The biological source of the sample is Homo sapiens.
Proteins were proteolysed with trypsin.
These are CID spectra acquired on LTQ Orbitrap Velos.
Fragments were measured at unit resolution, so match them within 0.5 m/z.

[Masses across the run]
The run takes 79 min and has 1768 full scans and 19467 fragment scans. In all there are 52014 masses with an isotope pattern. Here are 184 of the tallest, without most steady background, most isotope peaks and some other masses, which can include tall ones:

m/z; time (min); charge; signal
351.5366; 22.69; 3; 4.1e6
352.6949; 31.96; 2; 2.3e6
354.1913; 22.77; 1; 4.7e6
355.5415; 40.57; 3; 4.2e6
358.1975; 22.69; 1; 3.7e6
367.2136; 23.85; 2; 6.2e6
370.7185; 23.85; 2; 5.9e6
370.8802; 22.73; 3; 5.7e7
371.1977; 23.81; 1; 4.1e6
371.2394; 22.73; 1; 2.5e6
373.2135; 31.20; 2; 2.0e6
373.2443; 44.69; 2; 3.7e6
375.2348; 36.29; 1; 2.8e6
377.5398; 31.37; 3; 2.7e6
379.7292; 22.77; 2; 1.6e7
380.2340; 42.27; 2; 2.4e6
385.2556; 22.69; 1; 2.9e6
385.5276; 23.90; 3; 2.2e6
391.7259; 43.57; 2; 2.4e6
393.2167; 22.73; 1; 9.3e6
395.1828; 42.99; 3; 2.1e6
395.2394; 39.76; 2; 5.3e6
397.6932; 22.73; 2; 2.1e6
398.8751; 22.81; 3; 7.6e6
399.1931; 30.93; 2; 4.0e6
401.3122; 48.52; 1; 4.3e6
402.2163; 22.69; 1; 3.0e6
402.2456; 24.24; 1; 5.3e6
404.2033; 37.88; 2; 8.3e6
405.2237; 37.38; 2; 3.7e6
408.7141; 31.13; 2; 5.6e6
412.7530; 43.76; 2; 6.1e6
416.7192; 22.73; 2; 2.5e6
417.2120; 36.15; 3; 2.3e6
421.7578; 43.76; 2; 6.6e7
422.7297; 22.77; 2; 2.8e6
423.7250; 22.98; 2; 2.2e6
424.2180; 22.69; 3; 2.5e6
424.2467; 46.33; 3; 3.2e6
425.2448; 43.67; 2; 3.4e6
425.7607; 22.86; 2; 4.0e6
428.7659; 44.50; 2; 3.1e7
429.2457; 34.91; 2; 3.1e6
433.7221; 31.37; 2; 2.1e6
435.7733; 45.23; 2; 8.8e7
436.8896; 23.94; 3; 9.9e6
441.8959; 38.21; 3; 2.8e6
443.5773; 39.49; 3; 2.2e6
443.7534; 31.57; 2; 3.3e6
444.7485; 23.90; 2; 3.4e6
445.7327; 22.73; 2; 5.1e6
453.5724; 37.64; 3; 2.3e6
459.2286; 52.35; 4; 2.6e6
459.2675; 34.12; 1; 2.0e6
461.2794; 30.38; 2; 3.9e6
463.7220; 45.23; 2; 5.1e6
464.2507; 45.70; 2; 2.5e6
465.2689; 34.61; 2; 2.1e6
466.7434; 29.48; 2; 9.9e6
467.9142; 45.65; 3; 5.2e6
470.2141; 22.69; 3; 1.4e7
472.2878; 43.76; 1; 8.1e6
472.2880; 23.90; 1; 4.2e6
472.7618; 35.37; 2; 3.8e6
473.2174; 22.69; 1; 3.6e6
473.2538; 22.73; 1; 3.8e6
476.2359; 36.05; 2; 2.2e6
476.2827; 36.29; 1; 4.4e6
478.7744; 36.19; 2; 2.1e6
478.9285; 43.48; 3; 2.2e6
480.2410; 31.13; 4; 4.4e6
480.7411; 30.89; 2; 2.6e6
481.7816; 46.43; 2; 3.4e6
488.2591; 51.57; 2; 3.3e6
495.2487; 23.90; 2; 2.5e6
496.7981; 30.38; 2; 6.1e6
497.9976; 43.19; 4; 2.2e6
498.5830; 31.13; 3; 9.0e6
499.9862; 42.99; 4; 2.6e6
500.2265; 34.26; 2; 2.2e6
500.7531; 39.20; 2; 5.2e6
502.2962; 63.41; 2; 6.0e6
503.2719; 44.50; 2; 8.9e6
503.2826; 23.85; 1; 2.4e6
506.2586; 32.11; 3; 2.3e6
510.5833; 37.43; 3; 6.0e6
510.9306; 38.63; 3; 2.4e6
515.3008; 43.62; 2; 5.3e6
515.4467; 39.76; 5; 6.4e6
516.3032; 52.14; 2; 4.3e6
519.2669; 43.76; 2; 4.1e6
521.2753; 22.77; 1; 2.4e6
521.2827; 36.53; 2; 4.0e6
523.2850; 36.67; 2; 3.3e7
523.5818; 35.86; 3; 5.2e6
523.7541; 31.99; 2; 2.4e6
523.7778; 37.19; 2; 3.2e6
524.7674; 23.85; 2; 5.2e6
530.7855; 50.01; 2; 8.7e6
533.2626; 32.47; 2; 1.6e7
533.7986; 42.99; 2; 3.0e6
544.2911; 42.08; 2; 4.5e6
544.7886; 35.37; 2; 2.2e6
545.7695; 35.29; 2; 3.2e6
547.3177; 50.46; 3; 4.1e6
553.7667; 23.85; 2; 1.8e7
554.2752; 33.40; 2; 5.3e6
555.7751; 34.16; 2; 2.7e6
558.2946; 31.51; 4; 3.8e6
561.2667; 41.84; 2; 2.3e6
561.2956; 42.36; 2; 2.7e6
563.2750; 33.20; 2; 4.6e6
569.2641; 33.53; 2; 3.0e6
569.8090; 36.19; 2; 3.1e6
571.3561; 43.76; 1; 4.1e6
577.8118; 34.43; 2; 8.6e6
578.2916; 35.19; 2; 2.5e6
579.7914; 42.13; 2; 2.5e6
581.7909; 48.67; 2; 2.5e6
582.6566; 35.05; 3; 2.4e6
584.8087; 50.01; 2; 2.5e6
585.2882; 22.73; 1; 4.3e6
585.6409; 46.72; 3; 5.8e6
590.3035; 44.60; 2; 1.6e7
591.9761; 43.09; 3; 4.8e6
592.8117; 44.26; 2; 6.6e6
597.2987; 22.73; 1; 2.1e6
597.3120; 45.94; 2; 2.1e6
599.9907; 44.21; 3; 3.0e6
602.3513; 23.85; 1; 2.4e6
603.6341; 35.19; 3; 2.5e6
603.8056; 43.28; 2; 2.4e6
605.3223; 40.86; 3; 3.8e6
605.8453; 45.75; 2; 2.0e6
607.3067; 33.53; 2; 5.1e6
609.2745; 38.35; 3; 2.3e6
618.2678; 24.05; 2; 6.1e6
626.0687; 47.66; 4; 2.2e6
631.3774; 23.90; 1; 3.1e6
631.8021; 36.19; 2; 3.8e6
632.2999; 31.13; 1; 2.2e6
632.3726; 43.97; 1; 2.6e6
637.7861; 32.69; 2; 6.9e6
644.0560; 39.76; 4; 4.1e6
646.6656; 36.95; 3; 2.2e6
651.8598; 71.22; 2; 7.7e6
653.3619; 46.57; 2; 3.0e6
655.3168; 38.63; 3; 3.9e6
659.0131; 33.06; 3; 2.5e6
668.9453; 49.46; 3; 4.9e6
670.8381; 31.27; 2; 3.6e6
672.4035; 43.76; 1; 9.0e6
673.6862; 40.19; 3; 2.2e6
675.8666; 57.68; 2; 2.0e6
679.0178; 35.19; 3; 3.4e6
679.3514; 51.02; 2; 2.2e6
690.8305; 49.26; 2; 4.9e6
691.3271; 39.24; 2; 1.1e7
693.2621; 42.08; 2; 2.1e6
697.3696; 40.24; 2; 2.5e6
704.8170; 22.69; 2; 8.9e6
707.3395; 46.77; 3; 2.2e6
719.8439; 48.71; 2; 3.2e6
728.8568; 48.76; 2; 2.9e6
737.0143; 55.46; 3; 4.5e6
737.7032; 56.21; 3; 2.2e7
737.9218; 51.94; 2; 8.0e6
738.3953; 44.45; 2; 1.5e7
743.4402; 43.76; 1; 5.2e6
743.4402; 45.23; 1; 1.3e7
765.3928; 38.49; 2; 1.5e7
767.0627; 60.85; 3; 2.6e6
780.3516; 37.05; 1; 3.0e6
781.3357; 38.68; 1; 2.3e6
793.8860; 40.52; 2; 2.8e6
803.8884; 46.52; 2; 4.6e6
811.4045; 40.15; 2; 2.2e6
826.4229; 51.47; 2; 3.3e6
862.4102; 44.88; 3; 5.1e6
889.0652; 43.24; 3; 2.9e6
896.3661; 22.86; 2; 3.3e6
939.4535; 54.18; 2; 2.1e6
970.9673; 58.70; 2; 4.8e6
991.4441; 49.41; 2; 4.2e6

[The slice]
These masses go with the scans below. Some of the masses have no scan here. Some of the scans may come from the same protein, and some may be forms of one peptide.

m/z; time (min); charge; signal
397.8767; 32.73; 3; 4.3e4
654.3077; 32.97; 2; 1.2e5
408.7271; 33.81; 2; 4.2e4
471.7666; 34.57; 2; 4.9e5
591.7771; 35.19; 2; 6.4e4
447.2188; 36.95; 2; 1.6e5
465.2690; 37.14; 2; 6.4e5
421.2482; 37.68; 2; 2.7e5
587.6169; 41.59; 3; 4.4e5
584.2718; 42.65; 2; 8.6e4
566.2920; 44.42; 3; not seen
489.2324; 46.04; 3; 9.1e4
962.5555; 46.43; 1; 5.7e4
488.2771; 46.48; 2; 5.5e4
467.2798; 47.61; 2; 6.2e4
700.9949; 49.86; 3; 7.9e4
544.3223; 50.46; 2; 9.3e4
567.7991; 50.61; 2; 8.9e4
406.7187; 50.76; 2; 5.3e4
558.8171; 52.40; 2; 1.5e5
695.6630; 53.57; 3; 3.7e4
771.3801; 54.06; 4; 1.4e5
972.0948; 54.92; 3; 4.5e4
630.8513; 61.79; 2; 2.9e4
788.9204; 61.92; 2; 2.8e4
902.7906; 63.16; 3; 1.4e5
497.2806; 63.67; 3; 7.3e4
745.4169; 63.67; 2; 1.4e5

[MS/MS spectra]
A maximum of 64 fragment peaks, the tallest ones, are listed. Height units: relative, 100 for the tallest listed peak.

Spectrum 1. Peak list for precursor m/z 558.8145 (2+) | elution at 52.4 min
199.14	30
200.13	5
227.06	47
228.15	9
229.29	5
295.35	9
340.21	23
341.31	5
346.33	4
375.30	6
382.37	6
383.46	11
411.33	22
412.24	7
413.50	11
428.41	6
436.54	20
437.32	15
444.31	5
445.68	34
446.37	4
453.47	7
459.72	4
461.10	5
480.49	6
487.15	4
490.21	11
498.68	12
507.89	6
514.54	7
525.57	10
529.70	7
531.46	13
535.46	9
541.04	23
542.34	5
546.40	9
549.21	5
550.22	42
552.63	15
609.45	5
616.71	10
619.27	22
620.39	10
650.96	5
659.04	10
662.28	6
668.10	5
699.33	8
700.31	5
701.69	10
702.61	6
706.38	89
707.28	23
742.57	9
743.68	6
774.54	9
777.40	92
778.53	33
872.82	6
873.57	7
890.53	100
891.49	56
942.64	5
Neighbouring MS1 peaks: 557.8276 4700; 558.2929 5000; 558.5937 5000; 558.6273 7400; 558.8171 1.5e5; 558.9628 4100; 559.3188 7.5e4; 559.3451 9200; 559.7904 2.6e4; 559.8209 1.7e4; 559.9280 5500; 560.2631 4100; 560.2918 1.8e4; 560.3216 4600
Assignments: y3 at 375.30; y4 at 490.21; y5 at 619.27; y6 at 706.38; y7 at 777.40; y8 at 890.53; y8²⁺ at 445.68; b2 at 227.06; b3 at 340.21; b4 at 411.33; b7 at 742.57; b9 at 942.64; y8-NH3 at 873.57; b6-H2O at 609.45; a2 at 199.14; a4 at 383.46; precursor-H2O²⁺ at 550.22; b4 iso1 at 412.24; y5 iso1 at 620.39; y6 iso1 at 707.28; y7 iso1 at 778.53; y8 iso1 at 891.49
Best hit: LLLASEDSLR
Probability: 0.99
Protein: E3 ubiquitin-protein ligase UBR5 (UBR5, O95071)

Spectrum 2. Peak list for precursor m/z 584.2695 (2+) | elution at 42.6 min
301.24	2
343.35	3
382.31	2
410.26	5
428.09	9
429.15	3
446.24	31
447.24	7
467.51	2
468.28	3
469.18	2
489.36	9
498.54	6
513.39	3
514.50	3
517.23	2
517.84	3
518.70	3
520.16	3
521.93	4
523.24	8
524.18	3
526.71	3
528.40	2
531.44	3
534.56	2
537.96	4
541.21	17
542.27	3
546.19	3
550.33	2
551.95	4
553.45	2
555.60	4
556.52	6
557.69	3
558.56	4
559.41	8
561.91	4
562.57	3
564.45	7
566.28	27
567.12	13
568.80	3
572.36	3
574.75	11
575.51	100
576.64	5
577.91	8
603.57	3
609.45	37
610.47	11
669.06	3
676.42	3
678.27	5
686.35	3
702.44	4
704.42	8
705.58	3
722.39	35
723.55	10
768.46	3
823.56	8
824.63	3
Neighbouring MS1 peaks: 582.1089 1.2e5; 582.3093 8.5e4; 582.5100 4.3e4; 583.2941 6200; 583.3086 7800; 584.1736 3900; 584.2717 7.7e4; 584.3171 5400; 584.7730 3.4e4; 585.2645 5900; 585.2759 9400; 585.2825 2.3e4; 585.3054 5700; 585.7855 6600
Assignments: y5 at 609.45; y7 at 823.56; b6 at 559.41; y9-H2O²⁺ at 489.36; b6-H2O at 541.21; y4 or b5 at 446.24; b7-H2O or y6-H2O at 704.42; y6 or b7 at 722.39; precursor-H2O²⁺ at 575.51; y5 iso1 at 610.47; y7 iso1 at 824.63
Best hit: DGN(deam)GTIYPMAK
Probability: 0.85
Protein: E3 ubiquitin-protein ligase UBR5 (UBR5, O95071)

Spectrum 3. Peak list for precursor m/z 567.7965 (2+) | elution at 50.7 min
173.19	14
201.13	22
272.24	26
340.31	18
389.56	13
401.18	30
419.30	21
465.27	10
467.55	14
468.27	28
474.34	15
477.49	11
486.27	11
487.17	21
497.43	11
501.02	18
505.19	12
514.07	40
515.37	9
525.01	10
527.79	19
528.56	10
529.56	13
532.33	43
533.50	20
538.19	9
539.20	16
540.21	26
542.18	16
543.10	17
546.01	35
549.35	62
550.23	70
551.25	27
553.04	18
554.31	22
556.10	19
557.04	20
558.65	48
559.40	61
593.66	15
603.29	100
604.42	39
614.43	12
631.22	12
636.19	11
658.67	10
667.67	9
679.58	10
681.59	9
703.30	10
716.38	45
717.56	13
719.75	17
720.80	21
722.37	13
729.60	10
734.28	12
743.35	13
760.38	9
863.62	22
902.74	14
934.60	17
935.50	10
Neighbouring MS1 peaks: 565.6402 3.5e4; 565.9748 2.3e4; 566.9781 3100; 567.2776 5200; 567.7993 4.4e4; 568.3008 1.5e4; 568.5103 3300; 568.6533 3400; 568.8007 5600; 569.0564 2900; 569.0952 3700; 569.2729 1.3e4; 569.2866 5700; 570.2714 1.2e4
Assignments: y5 at 603.29; y6 at 716.38; y8 at 934.60; b2 at 201.13; b3 at 272.24; b4 at 419.30; b5 at 532.33; a2 at 173.19; b4-H2O or y3-NH3 at 401.18; precursor-H2O²⁺ at 558.65; b5 iso1 at 533.50; y5 iso1 at 604.42; y6 iso1 at 717.56; y8 iso1 at 935.50
Best hit: SIAFLGQNER
Probability: 0.99
Protein: E3 ubiquitin-protein ligase UBR5 (UBR5, O95071)

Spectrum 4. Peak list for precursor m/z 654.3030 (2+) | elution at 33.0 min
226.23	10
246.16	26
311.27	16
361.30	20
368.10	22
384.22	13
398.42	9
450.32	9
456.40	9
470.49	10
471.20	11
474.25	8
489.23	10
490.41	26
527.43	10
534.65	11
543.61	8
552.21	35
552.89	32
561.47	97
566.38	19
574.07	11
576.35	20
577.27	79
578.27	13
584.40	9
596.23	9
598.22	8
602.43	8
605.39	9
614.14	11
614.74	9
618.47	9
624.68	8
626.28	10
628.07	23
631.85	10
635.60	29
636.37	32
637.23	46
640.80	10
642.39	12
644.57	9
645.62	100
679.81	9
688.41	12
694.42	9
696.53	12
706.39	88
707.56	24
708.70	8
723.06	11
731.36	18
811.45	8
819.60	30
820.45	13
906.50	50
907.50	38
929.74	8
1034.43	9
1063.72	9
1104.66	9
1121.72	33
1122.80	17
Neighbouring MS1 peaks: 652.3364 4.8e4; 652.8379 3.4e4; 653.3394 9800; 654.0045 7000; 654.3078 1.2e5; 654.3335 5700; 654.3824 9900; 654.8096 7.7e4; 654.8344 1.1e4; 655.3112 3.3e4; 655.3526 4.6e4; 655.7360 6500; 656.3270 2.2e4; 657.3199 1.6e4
Assignments: y3 at 361.30; y4 at 490.41; y5 at 577.27; y6 at 706.39; y7 at 819.60; y8 at 906.50; y9 at 1034.43; y10 at 1121.72; y10²⁺ at 561.47; b5 at 489.23; b6 at 602.43; b7 at 731.36; y6-H2O at 688.41; b4-H2O at 384.22; b5-H2O at 471.20; b6-H2O at 584.40; y2 or a3 at 246.16; precursor-H2O²⁺ at 645.62; y5 iso1 at 578.27; y6 iso1 at 707.56; y7 iso1 at 820.45; y10 iso1 at 1122.80
Best hit: SVSQSLESEDAR
Probability: 0.99
Protein: Nuclear pore complex protein Nup214 (NUP214, P35658)

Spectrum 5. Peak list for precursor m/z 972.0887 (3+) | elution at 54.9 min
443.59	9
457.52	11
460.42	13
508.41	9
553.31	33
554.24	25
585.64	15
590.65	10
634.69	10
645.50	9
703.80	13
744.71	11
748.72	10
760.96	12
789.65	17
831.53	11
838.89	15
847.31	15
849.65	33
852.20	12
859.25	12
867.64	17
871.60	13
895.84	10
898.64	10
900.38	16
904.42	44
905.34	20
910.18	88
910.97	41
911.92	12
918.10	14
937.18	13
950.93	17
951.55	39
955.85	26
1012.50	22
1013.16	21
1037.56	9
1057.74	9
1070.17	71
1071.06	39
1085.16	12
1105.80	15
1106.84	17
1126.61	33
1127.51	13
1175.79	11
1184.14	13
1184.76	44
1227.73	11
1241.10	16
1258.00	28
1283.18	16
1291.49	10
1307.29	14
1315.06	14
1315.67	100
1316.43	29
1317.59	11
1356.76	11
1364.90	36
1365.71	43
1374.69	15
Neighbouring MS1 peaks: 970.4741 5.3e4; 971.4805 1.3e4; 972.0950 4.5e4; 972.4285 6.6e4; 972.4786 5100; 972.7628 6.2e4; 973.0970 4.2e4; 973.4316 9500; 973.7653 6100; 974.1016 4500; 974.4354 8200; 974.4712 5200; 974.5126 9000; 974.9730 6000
Assignments: y9 at 1105.80; y9²⁺ at 553.31; y13²⁺ at 760.96; y14²⁺ at 789.65; y15²⁺ at 847.31; y16²⁺ at 904.42; y18²⁺ at 1012.50; y19²⁺ at 1070.17; y20²⁺ at 1126.61; y21²⁺ at 1184.14; y22²⁺ at 1258.00; y23²⁺ at 1315.06; y24²⁺ at 1364.90; y24³⁺ at 910.18
Best hit: SVVDM(ox)DLDDTDDGDDNAPLFYQPGKR
Probability: 0.99
Protein: E3 ubiquitin-protein ligase UBR5 (UBR5, O95071)

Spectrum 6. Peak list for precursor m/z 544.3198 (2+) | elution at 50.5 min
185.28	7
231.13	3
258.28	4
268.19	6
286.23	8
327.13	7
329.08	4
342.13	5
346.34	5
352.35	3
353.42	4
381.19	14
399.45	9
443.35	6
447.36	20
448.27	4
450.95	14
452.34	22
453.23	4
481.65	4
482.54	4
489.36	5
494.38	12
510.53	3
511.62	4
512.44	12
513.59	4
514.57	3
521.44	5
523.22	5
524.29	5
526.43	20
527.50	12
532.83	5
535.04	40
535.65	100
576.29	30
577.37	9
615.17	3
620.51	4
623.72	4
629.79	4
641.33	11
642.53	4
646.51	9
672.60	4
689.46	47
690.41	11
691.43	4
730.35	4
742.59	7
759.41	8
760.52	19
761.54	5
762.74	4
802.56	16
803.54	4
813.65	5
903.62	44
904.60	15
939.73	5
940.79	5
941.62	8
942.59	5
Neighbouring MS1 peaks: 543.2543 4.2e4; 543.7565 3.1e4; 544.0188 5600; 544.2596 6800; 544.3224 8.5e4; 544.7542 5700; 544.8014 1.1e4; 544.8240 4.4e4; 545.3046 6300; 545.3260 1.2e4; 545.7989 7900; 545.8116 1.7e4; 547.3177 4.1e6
Assignments: y3 at 346.34; y4 at 447.36; y5 at 576.29; y6 at 689.46; y7 at 802.56; y8 at 903.62; y8²⁺ at 452.34; b2 at 185.28; b3 at 286.23; b4 at 399.45; b5 at 512.44; b6 at 641.33; b7 at 742.59; b8 at 813.65; b9 at 941.62; b3-H2O at 268.19; b4-H2O at 381.19; b5-H2O at 494.38; precursor-H2O²⁺ at 535.65; y4 iso1 at 448.27; b5 iso1 at 513.59; y5 iso1 at 577.37; y6 iso1 at 690.41; y7 iso1 at 803.54; y8 iso1 at 904.60; b9 iso1 at 942.59
Best hit: AITILETAQK
Probability: 0.99
Protein: E3 ubiquitin-protein ligase UBR5 (UBR5, O95071)

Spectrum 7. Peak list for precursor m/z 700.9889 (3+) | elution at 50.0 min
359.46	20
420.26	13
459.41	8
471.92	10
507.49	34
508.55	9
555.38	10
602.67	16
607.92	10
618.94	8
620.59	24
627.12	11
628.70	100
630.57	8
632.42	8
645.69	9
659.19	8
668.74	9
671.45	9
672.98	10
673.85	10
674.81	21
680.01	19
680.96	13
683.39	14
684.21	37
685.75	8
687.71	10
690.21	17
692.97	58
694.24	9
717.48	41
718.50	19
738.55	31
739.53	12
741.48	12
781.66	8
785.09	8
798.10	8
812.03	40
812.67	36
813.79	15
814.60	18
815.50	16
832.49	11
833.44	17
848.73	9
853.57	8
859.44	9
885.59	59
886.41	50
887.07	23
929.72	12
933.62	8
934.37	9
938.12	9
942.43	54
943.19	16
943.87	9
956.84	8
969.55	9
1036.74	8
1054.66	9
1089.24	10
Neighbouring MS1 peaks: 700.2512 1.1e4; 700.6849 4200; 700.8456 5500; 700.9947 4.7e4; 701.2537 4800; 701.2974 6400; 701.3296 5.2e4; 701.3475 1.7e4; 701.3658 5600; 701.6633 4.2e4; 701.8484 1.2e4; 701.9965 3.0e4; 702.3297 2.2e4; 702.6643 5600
Assignments: y4 at 420.26; y5 at 507.49; y6 at 620.59; y7 at 717.48; y8 at 832.49; y11²⁺ at 602.67; y14²⁺ at 738.55; y15²⁺ at 812.03; y16²⁺ at 885.59; y17²⁺ at 942.43; y17³⁺ at 628.70; b6 at 683.39; b12²⁺ at 692.97; b13²⁺ at 741.48; b14²⁺ at 798.10; y5 iso1 at 508.55; y7 iso1 at 718.50
Best hit: SMIM(ox)FGSQENKDPLSASSR
Probability: 0.95
Protein: E3 ubiquitin-protein ligase UBR5 (UBR5, O95071)

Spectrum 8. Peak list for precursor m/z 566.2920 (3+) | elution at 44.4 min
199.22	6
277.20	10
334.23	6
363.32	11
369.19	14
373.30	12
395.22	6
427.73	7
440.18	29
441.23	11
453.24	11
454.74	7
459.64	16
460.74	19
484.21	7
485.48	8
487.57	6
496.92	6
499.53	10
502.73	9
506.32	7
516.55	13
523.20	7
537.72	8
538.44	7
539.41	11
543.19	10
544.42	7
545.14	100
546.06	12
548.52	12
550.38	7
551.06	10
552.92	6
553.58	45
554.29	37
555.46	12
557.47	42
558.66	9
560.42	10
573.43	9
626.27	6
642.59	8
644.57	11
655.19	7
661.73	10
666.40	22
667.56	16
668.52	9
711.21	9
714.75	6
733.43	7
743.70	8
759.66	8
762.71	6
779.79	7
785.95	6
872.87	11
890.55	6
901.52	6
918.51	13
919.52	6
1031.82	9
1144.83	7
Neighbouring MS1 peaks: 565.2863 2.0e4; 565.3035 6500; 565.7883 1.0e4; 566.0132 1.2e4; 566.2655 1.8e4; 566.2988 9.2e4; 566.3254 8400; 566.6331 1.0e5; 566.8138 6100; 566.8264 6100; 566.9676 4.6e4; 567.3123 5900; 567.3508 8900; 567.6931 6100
Assignments: y3 at 369.19; y4 at 440.18; y6 at 666.40; y8²⁺ at 454.74; b7²⁺ at 395.22; b8 at 918.51; b8²⁺ at 459.64; b9²⁺ at 516.55; b13²⁺ at 733.43; y8-H2O at 890.55; b5-NH3 at 554.29; y5²⁺ or b5-H2O²⁺ at 277.20; precursor-H2O³⁺ at 560.42; y4 iso1 at 441.23; b5-NH3 iso1 at 555.46; b8 iso1 at 919.52
Best hit: ARVDEAM(ox)ELIIAHGR
Probability: 0.99
Protein: E3 ubiquitin-protein ligase UBR5 (UBR5, O95071)

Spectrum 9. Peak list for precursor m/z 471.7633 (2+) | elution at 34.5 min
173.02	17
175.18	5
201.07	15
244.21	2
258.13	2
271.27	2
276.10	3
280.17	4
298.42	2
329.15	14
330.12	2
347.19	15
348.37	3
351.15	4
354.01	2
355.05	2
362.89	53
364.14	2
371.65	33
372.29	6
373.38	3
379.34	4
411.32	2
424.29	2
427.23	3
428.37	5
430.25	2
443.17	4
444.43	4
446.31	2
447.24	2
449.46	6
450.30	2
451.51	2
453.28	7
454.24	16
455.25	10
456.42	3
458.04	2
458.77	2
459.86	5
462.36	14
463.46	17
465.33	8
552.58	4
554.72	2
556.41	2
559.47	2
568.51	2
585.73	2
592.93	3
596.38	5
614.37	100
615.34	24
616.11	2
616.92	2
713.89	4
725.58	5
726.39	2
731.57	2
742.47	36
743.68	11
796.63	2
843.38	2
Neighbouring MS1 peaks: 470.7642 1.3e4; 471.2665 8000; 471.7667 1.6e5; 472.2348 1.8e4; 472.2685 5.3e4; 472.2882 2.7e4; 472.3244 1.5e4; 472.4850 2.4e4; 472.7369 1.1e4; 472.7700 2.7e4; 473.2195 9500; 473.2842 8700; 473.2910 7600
Assignments: y2 at 276.10; y3 at 347.19; y4 at 446.31; y6 at 614.37; y7 at 742.47; y7²⁺ at 371.65; b2 at 201.07; b3 at 329.15; y2-H2O at 258.13; y7-H2O²⁺ at 362.89; a2 at 173.02; y6 iso1 at 615.34
Best hit: SLQPAVAEK
Probability: 0.90
Protein: Nuclear pore complex protein Nup214 (NUP214, P35658)

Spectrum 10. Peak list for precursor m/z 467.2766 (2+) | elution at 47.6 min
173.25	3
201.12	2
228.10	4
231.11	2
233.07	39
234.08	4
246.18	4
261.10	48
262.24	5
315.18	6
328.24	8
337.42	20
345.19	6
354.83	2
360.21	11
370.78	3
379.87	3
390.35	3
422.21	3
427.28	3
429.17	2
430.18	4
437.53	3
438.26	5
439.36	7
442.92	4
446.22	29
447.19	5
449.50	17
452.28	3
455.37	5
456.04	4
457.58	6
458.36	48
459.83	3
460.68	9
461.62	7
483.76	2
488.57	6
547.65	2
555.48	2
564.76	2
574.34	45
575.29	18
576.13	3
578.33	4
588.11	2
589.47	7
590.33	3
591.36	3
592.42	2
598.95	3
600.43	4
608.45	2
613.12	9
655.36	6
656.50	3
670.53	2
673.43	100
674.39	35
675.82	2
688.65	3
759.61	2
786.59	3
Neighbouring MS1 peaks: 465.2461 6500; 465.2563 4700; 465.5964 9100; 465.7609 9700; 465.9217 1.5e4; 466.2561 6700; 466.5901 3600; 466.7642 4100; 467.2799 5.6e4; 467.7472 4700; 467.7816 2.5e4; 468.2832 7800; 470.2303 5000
Assignments: y2 at 246.18; y3 at 345.19; y4 at 446.22; y5 at 574.34; y6 at 673.43; y6²⁺ at 337.42; b2 at 261.10; b3 at 360.21; y2-H2O at 228.10; y6-H2O at 655.36; a2 at 233.07; precursor-H2O²⁺ at 458.36; y4 iso1 at 447.19; y5 iso1 at 575.29; y6-H2O iso1 at 656.50; y6 iso1 at 674.39
Best hit: FLVQTVAR
Probability: 0.99
Protein: E3 ubiquitin-protein ligase UBR5 (UBR5, O95071)

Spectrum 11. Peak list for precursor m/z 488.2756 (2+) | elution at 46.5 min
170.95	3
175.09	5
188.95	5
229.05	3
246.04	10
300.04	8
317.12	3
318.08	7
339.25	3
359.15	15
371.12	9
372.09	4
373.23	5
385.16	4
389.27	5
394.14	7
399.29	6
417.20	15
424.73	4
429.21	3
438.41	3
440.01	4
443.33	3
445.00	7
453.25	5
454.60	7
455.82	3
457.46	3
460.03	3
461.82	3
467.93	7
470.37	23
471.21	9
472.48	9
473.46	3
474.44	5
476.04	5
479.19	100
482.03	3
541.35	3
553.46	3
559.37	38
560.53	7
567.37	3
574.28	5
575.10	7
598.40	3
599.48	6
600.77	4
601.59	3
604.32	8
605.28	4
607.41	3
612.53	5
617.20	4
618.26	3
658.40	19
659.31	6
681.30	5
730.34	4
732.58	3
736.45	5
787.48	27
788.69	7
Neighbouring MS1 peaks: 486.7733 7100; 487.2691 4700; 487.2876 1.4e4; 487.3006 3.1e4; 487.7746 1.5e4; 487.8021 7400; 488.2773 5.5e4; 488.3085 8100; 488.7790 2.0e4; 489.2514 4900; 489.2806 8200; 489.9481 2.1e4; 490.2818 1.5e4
Assignments: y1 at 175.09; y2 at 246.04; y3 at 359.15; y4 at 472.48; y5 at 559.37; y6 at 658.40; y7 at 787.48; b3 at 318.08; b4 at 417.20; b7 at 730.34; y5-H2O at 541.35; b3-H2O at 300.04; precursor-H2O²⁺ at 479.19; y4 iso1 at 473.46; y5 iso1 at 560.53; y6 iso1 at 659.31
Best hit: STEVSILAR
Probability: 0.99
Protein: Nuclear pore complex protein Nup214 (NUP214, P35658)

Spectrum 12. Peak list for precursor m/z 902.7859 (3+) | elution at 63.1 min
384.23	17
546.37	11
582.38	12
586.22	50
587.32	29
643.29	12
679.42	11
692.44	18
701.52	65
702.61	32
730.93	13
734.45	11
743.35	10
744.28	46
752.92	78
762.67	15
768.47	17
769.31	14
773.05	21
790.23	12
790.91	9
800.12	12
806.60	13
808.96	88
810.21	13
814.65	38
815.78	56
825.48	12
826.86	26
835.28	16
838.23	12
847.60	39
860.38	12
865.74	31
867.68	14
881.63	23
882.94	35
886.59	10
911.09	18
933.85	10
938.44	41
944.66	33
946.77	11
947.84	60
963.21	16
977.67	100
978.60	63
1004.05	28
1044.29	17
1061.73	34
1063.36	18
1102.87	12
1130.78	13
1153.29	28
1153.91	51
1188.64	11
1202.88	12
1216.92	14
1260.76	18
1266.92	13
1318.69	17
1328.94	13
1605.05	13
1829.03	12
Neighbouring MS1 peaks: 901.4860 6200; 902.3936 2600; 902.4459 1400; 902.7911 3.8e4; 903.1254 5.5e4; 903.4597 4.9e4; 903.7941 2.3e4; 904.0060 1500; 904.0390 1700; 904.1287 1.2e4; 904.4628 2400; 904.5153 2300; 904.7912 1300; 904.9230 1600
Assignments: y6 at 701.52; y7 at 814.65; y8 at 977.67; y11 at 1260.76; y24²⁺ at 1188.64; b13 at 1130.78; b19²⁺ at 808.96; b20²⁺ at 865.74; b27²⁺ at 1266.92; y18-NH3 at 1829.03; b16-H2O²⁺ at 679.42; b18-H2O²⁺ at 743.35; b19-H2O²⁺ at 800.12; b21-H2O²⁺ at 938.44; b5-H2O or y3-H2O at 384.23; y5 or b7 at 586.22; y23²⁺ or b25²⁺ at 1153.29; y6 iso1 at 702.61; y8 iso1 at 978.60
Best hit: AASTAPSSTSTPAASSAGLIYIDPSNLR
Probability: 0.90
Protein: E3 ubiquitin-protein ligase UBR5 (UBR5, O95071)

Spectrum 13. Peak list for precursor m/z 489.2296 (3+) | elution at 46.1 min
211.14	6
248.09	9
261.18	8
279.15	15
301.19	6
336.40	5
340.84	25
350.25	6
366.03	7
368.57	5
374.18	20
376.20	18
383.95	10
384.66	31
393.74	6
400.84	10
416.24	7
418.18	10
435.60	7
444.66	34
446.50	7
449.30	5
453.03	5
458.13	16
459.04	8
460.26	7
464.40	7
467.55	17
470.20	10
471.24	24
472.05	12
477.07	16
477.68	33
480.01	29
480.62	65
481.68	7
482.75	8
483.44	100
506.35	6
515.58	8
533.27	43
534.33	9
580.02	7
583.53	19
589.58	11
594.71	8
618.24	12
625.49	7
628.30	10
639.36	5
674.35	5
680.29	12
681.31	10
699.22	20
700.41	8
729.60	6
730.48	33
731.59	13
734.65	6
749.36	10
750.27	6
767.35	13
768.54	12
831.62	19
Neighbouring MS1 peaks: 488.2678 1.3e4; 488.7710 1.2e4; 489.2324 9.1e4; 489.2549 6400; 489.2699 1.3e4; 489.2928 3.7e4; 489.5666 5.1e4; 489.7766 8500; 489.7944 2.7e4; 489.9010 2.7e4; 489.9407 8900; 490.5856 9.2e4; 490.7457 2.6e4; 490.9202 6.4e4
Assignments: y3 at 418.18; y4 at 533.27; y5 at 680.29; y5²⁺ at 340.84; y6 at 767.35; b5 at 628.30; b6 at 699.22; b6²⁺ at 350.25; b7²⁺ at 393.74; b8²⁺ at 467.55; y6²⁺ or b7-H2O²⁺ at 384.66; precursor-H2O³⁺ at 483.44; y4 iso1 at 534.33; b6 iso1 at 700.41
Best hit: RWLDGASFDNER
Probability: 0.90
Protein: E3 ubiquitin-protein ligase UBR5 (UBR5, O95071)

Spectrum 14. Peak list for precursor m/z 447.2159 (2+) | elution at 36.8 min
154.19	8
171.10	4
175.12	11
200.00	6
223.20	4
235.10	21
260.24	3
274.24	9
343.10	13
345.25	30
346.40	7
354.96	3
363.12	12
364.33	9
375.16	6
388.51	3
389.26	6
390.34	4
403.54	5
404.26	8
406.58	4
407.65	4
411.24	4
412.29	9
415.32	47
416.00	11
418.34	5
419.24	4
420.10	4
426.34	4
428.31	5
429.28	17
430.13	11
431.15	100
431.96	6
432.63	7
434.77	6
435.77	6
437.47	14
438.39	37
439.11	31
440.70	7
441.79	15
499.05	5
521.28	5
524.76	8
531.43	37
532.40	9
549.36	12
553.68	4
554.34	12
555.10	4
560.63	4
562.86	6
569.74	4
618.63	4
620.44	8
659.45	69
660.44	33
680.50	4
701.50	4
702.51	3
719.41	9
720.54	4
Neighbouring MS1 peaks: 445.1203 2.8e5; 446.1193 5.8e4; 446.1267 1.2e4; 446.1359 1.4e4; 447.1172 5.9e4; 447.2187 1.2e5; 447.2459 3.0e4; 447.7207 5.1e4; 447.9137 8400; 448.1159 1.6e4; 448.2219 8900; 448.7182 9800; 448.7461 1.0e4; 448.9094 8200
Assignments: y1 at 175.12; y2 at 274.24; y3 at 345.25; y4 at 531.43; y5 at 659.45; b2 at 235.10; b3 at 363.12; b4 at 549.36; b5 at 620.44; b6 at 719.41; a4 at 521.28; precursor-H2O²⁺ at 438.39; precursor-NH3²⁺ at 439.11; y4 iso1 at 532.40; y5 iso1 at 660.44; b6 iso1 at 720.54
Best hit: SM(ox)QWAVR
Probability: 0.99
Protein: E3 ubiquitin-protein ligase UBR5 (UBR5, O95071)

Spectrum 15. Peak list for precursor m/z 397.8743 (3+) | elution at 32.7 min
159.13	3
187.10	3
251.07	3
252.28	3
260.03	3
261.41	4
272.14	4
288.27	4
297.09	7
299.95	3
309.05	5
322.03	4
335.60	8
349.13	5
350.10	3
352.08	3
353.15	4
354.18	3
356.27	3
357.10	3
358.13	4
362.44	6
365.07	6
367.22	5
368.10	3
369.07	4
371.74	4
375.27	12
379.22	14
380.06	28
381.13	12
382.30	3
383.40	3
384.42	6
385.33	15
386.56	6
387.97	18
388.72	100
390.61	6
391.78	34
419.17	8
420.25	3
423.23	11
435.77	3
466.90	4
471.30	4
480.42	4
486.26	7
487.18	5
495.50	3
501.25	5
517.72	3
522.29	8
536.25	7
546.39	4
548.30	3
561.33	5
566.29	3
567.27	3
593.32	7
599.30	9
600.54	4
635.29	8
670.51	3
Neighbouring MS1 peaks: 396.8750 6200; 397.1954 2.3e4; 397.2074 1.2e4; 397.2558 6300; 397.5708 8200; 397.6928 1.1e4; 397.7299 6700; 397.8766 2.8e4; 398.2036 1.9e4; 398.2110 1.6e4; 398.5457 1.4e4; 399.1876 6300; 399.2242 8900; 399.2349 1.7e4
Assignments: y3 at 423.23; y4 at 522.29; y5 at 593.32; y7²⁺ at 388.72; b4 at 486.26; b5 at 599.30; b6²⁺ at 335.60; b7²⁺ at 385.33; precursor-H2O³⁺ at 391.78
Best hit: REEAIAVTM(ox)R
Probability: 0.95
Protein: E3 ubiquitin-protein ligase UBR5 (UBR5, O95071)

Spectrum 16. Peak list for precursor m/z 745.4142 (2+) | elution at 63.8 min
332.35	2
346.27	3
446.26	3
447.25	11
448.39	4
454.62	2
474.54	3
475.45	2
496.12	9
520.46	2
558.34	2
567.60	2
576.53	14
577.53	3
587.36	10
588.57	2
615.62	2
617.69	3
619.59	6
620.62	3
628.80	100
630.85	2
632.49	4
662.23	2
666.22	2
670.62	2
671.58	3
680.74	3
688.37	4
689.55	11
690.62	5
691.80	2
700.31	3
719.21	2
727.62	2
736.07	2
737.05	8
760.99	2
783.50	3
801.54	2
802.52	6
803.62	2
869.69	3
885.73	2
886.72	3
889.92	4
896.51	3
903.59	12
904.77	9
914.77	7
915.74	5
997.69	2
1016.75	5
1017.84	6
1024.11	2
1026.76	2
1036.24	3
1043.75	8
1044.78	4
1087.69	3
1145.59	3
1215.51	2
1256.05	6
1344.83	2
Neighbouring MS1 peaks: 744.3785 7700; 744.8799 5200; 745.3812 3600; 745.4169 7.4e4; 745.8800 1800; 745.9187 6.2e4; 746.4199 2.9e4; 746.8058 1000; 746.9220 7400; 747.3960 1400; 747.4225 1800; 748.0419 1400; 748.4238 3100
Compared with scan 6, the neutral mass is about 402.19 Da heavier. The peaks in common include scan 6's y3, y4, y5, y6, y7 and y8. Moved by the same mass: that scan's b2 to 587.36 (b6 here), b3 to 688.37 (b7 here), b4 to 801.54 (b8 here), b5 to 914.77 (b9 here), b6 to 1043.75 (b10 here).
Assignments: y3 at 346.27; y4 at 447.25; y5 at 576.53; y6 at 689.55; y7 at 802.52; y8 at 903.59; y9 at 1016.75; y10 at 1087.69; y12 at 1256.05; y12²⁺ at 628.80; b3 at 332.35; b5 at 474.54; b6 at 587.36; b7 at 688.37; b8 at 801.54; b9 at 914.77; b10 at 1043.75; y8-H2O at 885.73; b7-H2O at 670.62; b8-H2O at 783.50; a5 at 446.26; y4 iso1 at 448.39; y5 iso1 at 577.53; y6 iso1 at 690.62; y7 iso1 at 803.62; y8 iso1 at 904.77; b9 iso1 at 915.74; b10 iso1 at 1044.78
Best hit: AYPAAITILETAQK
Probability: 0.99
Protein: E3 ubiquitin-protein ligase UBR5 (UBR5, O95071)

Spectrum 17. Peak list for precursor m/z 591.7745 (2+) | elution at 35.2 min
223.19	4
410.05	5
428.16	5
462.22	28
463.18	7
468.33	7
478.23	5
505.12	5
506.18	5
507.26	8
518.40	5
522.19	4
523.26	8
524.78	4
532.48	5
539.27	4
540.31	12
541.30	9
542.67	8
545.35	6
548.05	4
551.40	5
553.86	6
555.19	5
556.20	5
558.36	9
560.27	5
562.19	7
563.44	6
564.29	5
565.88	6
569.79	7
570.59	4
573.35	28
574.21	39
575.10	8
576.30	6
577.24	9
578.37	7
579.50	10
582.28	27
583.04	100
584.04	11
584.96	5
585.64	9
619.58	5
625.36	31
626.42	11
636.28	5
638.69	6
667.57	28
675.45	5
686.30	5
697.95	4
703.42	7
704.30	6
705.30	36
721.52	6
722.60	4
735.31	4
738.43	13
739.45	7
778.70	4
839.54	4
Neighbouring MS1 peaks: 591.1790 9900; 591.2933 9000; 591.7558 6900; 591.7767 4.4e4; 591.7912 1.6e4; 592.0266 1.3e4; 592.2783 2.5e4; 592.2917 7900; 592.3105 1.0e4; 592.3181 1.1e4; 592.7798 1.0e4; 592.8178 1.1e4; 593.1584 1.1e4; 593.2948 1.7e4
Assignments: y4 at 462.22; y5 at 625.36; y6 at 738.43; y7 at 839.54; b6 at 558.36; b5-NH3 at 428.16; b6-H2O at 540.31; b7-H2O at 703.42; precursor-H2O²⁺ at 583.04; y4 iso1 at 463.18; y5 iso1 at 626.42; y6 iso1 at 739.45
Best hit: DGNGTIYPM(ox)AK
Probability: 0.99
Protein: E3 ubiquitin-protein ligase UBR5 (UBR5, O95071)

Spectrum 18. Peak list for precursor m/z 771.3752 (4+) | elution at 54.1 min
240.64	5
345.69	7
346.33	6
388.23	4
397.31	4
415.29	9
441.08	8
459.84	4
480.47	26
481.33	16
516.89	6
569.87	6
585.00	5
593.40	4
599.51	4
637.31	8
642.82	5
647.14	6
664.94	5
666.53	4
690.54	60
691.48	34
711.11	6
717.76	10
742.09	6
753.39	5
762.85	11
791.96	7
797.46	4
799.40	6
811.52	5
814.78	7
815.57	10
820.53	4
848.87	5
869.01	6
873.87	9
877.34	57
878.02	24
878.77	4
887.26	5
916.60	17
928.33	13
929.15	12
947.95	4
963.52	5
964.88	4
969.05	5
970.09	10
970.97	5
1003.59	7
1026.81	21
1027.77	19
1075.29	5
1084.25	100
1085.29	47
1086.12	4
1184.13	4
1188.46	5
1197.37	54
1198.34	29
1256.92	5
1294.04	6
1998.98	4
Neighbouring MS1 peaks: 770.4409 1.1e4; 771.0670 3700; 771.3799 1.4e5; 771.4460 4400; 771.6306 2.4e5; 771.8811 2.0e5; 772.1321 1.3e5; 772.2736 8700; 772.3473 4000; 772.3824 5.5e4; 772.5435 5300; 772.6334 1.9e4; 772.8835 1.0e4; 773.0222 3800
Assignments: y4 at 480.47; y4²⁺ at 240.64; y5 at 593.40; y6 at 690.54; y8 at 916.60; y21³⁺ at 762.85; b7 at 797.46; b10²⁺ at 599.51; b16²⁺ at 877.34; b18²⁺ at 969.05; b19²⁺ at 1026.81; b20²⁺ at 1084.25; b22²⁺ at 1197.37; b20-H2O²⁺ at 1075.29; a4 at 397.31; y6 iso1 at 691.48
Best hit: (pyro)-QLSIDTRPFRPASEGNPSDDPEPLPAHR
Probability: 0.90
Protein: E3 ubiquitin-protein ligase UBR5 (UBR5, O95071)

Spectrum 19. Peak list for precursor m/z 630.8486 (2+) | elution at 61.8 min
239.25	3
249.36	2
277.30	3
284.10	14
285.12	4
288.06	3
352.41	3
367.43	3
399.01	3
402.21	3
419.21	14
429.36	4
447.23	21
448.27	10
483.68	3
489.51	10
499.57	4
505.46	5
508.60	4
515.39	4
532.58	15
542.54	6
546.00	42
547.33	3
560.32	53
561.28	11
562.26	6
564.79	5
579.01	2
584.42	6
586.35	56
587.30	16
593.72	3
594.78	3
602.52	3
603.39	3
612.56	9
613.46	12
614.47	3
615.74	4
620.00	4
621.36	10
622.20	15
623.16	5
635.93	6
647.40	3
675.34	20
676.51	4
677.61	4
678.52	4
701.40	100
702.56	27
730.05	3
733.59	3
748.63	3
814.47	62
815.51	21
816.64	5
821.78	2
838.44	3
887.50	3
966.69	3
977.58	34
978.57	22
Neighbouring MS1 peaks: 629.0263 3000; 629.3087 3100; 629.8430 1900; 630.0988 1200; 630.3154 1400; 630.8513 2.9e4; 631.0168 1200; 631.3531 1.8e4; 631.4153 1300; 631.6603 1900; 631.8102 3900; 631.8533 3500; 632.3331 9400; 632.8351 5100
Against scan 12, the neutral mass is about 1445.65 Da lighter. Shared peaks include that scan's y6, y7 and y8.
Assignments: y3 at 402.21; y5 at 586.35; y6 at 701.40; y7 at 814.47; y8 at 977.58; y9²⁺ at 546.00; b3 at 284.10; b4 at 447.23; b5 at 560.32; b6 at 675.34; b4-H2O at 429.36; a4 at 419.21; y8²⁺ or y4 at 489.51; precursor-H2O²⁺ at 622.20; b5 iso1 at 561.28; y5 iso1 at 587.30; b6 iso1 at 676.51; y6 iso1 at 702.56; y7 iso1 at 815.51; y8 iso1 at 978.57
Best hit: GLIYIDPSNLR
Probability: 0.99
Protein: E3 ubiquitin-protein ligase UBR5 (UBR5, O95071)

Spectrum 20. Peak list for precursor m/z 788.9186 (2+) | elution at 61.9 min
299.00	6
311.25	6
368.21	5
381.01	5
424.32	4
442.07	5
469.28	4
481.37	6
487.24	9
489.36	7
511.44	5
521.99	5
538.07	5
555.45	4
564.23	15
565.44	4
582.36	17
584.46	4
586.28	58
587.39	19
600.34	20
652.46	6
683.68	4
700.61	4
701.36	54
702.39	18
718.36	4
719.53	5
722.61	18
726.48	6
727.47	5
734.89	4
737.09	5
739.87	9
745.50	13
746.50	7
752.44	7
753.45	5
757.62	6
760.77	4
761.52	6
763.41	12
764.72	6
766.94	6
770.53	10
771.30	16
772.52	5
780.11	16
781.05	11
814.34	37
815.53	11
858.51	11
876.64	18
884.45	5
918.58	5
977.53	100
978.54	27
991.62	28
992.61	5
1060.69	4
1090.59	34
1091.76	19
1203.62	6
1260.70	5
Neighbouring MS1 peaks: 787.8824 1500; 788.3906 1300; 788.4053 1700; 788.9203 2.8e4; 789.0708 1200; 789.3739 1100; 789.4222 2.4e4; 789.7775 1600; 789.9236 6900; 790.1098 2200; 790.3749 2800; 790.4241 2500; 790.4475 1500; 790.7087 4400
Compared with scan 19, the neutral mass is about 316.14 Da heavier. Shared peaks include scan 19's y5, y6, y7 and y8. Moved by the same mass: that scan's b3 to 600.34 (b7 here), b4 to 763.41 (b8 here), b6 to 991.62 (b10 here).
Assignments: y5 at 586.28; y6 at 701.36; y7 at 814.34; y8 at 977.53; y9 at 1090.59; y10 at 1203.62; y11 at 1260.70; b6 at 487.24; b7 at 600.34; b8 at 763.41; b10 at 991.62; b6-H2O at 469.28; b7-H2O at 582.36; b9-H2O at 858.51; precursor-H2O²⁺ at 780.11; y5 iso1 at 587.39; y6 iso1 at 702.39; y7 iso1 at 815.53; y8 iso1 at 978.54; b10 iso1 at 992.61; y9 iso1 at 1091.76
Best hit: ASSAGLIYIDPSNLR
Probability: 0.99
Protein: E3 ubiquitin-protein ligase UBR5 (UBR5, O95071)

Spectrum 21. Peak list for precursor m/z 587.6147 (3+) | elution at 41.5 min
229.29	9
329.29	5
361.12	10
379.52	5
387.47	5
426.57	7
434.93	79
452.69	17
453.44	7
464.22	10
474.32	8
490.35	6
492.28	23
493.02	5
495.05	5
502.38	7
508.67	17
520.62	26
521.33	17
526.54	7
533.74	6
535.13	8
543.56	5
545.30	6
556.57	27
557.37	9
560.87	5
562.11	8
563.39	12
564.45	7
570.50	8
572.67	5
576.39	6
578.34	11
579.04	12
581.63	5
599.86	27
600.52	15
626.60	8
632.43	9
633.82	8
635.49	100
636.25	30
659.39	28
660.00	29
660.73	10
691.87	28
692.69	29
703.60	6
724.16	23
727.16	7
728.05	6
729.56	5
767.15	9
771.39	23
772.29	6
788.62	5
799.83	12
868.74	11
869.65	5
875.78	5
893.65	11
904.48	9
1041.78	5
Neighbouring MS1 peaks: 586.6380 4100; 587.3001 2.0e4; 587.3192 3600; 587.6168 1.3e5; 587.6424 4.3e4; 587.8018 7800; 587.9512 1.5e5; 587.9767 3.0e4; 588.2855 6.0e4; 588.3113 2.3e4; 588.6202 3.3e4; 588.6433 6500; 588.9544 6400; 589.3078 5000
Assignments: y2 at 229.29; y7 at 771.39; y8 at 868.74; y8²⁺ at 434.93; y11²⁺ at 556.57; y12²⁺ at 599.86; y13²⁺ at 635.49; y14²⁺ at 691.87; y17²⁺ at 799.83; b6 at 563.39; b10 at 893.65; b16²⁺ at 767.15; y13-H2O²⁺ at 626.60; b5-H2O at 474.32; b6-H2O at 545.30; b5 or y9²⁺ at 492.28; b7-H2O or b14-H2O²⁺ at 632.43; y7 iso1 at 772.29; y8 iso1 at 869.65
Best hit: YGSALASAGDPGHPNHPL
Probability: 0.99
Protein: E3 ubiquitin-protein ligase UBR5 (UBR5, O95071)

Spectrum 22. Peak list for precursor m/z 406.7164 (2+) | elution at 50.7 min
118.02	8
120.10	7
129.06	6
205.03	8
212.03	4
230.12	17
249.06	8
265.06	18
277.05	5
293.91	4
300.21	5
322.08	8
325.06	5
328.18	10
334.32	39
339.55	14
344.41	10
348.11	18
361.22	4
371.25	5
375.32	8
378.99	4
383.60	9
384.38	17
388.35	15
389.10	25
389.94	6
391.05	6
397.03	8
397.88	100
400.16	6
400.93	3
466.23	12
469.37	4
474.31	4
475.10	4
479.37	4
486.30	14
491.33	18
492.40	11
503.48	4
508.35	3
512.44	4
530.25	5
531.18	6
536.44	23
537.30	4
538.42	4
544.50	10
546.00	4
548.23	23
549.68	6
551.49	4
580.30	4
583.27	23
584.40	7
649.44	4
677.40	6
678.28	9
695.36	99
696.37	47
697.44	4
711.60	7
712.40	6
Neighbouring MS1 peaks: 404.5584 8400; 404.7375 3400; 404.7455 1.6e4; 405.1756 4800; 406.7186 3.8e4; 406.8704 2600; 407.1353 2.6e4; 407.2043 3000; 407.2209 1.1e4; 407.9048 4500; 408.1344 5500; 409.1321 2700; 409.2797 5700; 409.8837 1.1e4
Assignments: y1 at 118.02; y2 at 265.06; y3 at 322.08; y5 at 583.27; b2 at 230.12; b4 at 491.33; b5 at 548.23; b6 at 695.36; b2-H2O at 212.03; b4-NH3 at 474.31; b5-H2O at 530.25; b5-NH3 at 531.18; b6-H2O at 677.40; b6-NH3 at 678.28; precursor-H2O²⁺ at 397.88; F immonium at 120.10; y5 iso1 at 584.40; b6 iso1 at 696.37
Best hit: TKNFGFV
Probability: 0.99
Protein: E3 ubiquitin-protein ligase UBR5 (UBR5, O95071)

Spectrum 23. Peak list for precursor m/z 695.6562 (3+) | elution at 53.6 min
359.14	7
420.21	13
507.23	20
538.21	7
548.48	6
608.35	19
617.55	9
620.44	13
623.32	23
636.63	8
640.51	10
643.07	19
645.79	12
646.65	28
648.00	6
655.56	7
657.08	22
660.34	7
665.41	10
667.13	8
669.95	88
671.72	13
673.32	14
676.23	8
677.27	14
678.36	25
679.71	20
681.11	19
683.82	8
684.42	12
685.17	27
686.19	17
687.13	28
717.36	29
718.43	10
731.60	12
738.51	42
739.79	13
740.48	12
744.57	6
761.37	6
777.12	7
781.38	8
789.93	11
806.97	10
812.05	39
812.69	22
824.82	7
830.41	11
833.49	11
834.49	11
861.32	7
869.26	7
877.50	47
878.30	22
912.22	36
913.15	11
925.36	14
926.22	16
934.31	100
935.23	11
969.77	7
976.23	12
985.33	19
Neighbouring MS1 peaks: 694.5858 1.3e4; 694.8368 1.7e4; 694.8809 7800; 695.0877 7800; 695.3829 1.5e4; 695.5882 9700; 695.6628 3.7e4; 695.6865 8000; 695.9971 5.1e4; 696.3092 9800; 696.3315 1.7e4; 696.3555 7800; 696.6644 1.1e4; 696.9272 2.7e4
Relative to scan 7, the neutral mass is about 16.00 Da lighter. The peaks in common include scan 7's y4, y5, y6, y7, y14²⁺ and y15²⁺. Shifted by that mass, divided by the ion's charge: scan 7's b14²⁺ to 789.93, y16²⁺ to 877.50, y17²⁺ to 934.31.
Assignments: y4 at 420.21; y5 at 507.23; y6 at 620.44; y7 at 717.36; y14²⁺ at 738.51; y15²⁺ at 812.05; y16²⁺ at 877.50; y17²⁺ at 934.31; b14²⁺ at 789.93; b15²⁺ at 833.49; b17²⁺ at 912.22; y7 iso1 at 718.43
Best hit: SMIMFGSQENKDPLSASSR
Probability: 0.99
Protein: E3 ubiquitin-protein ligase UBR5 (UBR5, O95071)

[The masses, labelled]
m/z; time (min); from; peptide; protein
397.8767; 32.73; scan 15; REEAIAVTM(ox)R; UBR5
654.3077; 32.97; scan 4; SVSQSLESEDAR; NUP214
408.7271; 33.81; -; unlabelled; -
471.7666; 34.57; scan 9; SLQPAVAEK; NUP214
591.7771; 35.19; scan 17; DGNGTIYPM(ox)AK; UBR5
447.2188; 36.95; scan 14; SM(ox)QWAVR; UBR5
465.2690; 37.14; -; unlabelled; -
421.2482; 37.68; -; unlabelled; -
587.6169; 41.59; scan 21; YGSALASAGDPGHPNHPL; UBR5
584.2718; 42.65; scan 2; DGN(deam)GTIYPMAK; UBR5
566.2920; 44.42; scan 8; ARVDEAM(ox)ELIIAHGR; UBR5
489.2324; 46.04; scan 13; RWLDGASFDNER; UBR5
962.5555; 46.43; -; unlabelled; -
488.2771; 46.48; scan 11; STEVSILAR; NUP214
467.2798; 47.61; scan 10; FLVQTVAR; UBR5
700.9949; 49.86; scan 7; SMIM(ox)FGSQENKDPLSASSR; UBR5
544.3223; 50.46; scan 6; AITILETAQK; UBR5
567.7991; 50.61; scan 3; SIAFLGQNER; UBR5
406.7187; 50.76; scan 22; TKNFGFV; UBR5
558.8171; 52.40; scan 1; LLLASEDSLR; UBR5
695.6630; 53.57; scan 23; SMIMFGSQENKDPLSASSR; UBR5
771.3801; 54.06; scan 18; (pyro)-QLSIDTRPFRPASEGNPSDDPEPLPAHR; UBR5
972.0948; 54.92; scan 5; SVVDM(ox)DLDDTDDGDDNAPLFYQPGKR; UBR5
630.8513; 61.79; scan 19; GLIYIDPSNLR; UBR5
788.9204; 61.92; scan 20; ASSAGLIYIDPSNLR; UBR5
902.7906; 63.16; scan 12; AASTAPSSTSTPAASSAGLIYIDPSNLR; UBR5
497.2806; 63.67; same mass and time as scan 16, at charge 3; AYPAAITILETAQK; UBR5
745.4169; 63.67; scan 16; AYPAAITILETAQK; UBR5

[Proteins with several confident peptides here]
- Scans 1, 2, 3, 5, 6, 7, 8, 10, 12, 13, 14, 15, 16, 17, 18, 19, 20, 21, 22 and 23: 18 peptides of E3 ubiquitin-protein ligase UBR5 (UBR5, O95071). These scans cover residues 321-332, 788-797, 814-824, 1125-1138, 1278-1285, 1341-1359, 1418-1427, 1713-1719, 1726-1753, 1855-1872, 2367-2394, 2430-2454, 2486-2511 and 2793-2799 of its 2799 residues.
- Scans 4, 9 and 11: 3 peptides of Nuclear pore complex protein Nup214 (NUP214, P35658). These scans cover residues 323-331, 683-691 and 989-1000 of its 2090 residues.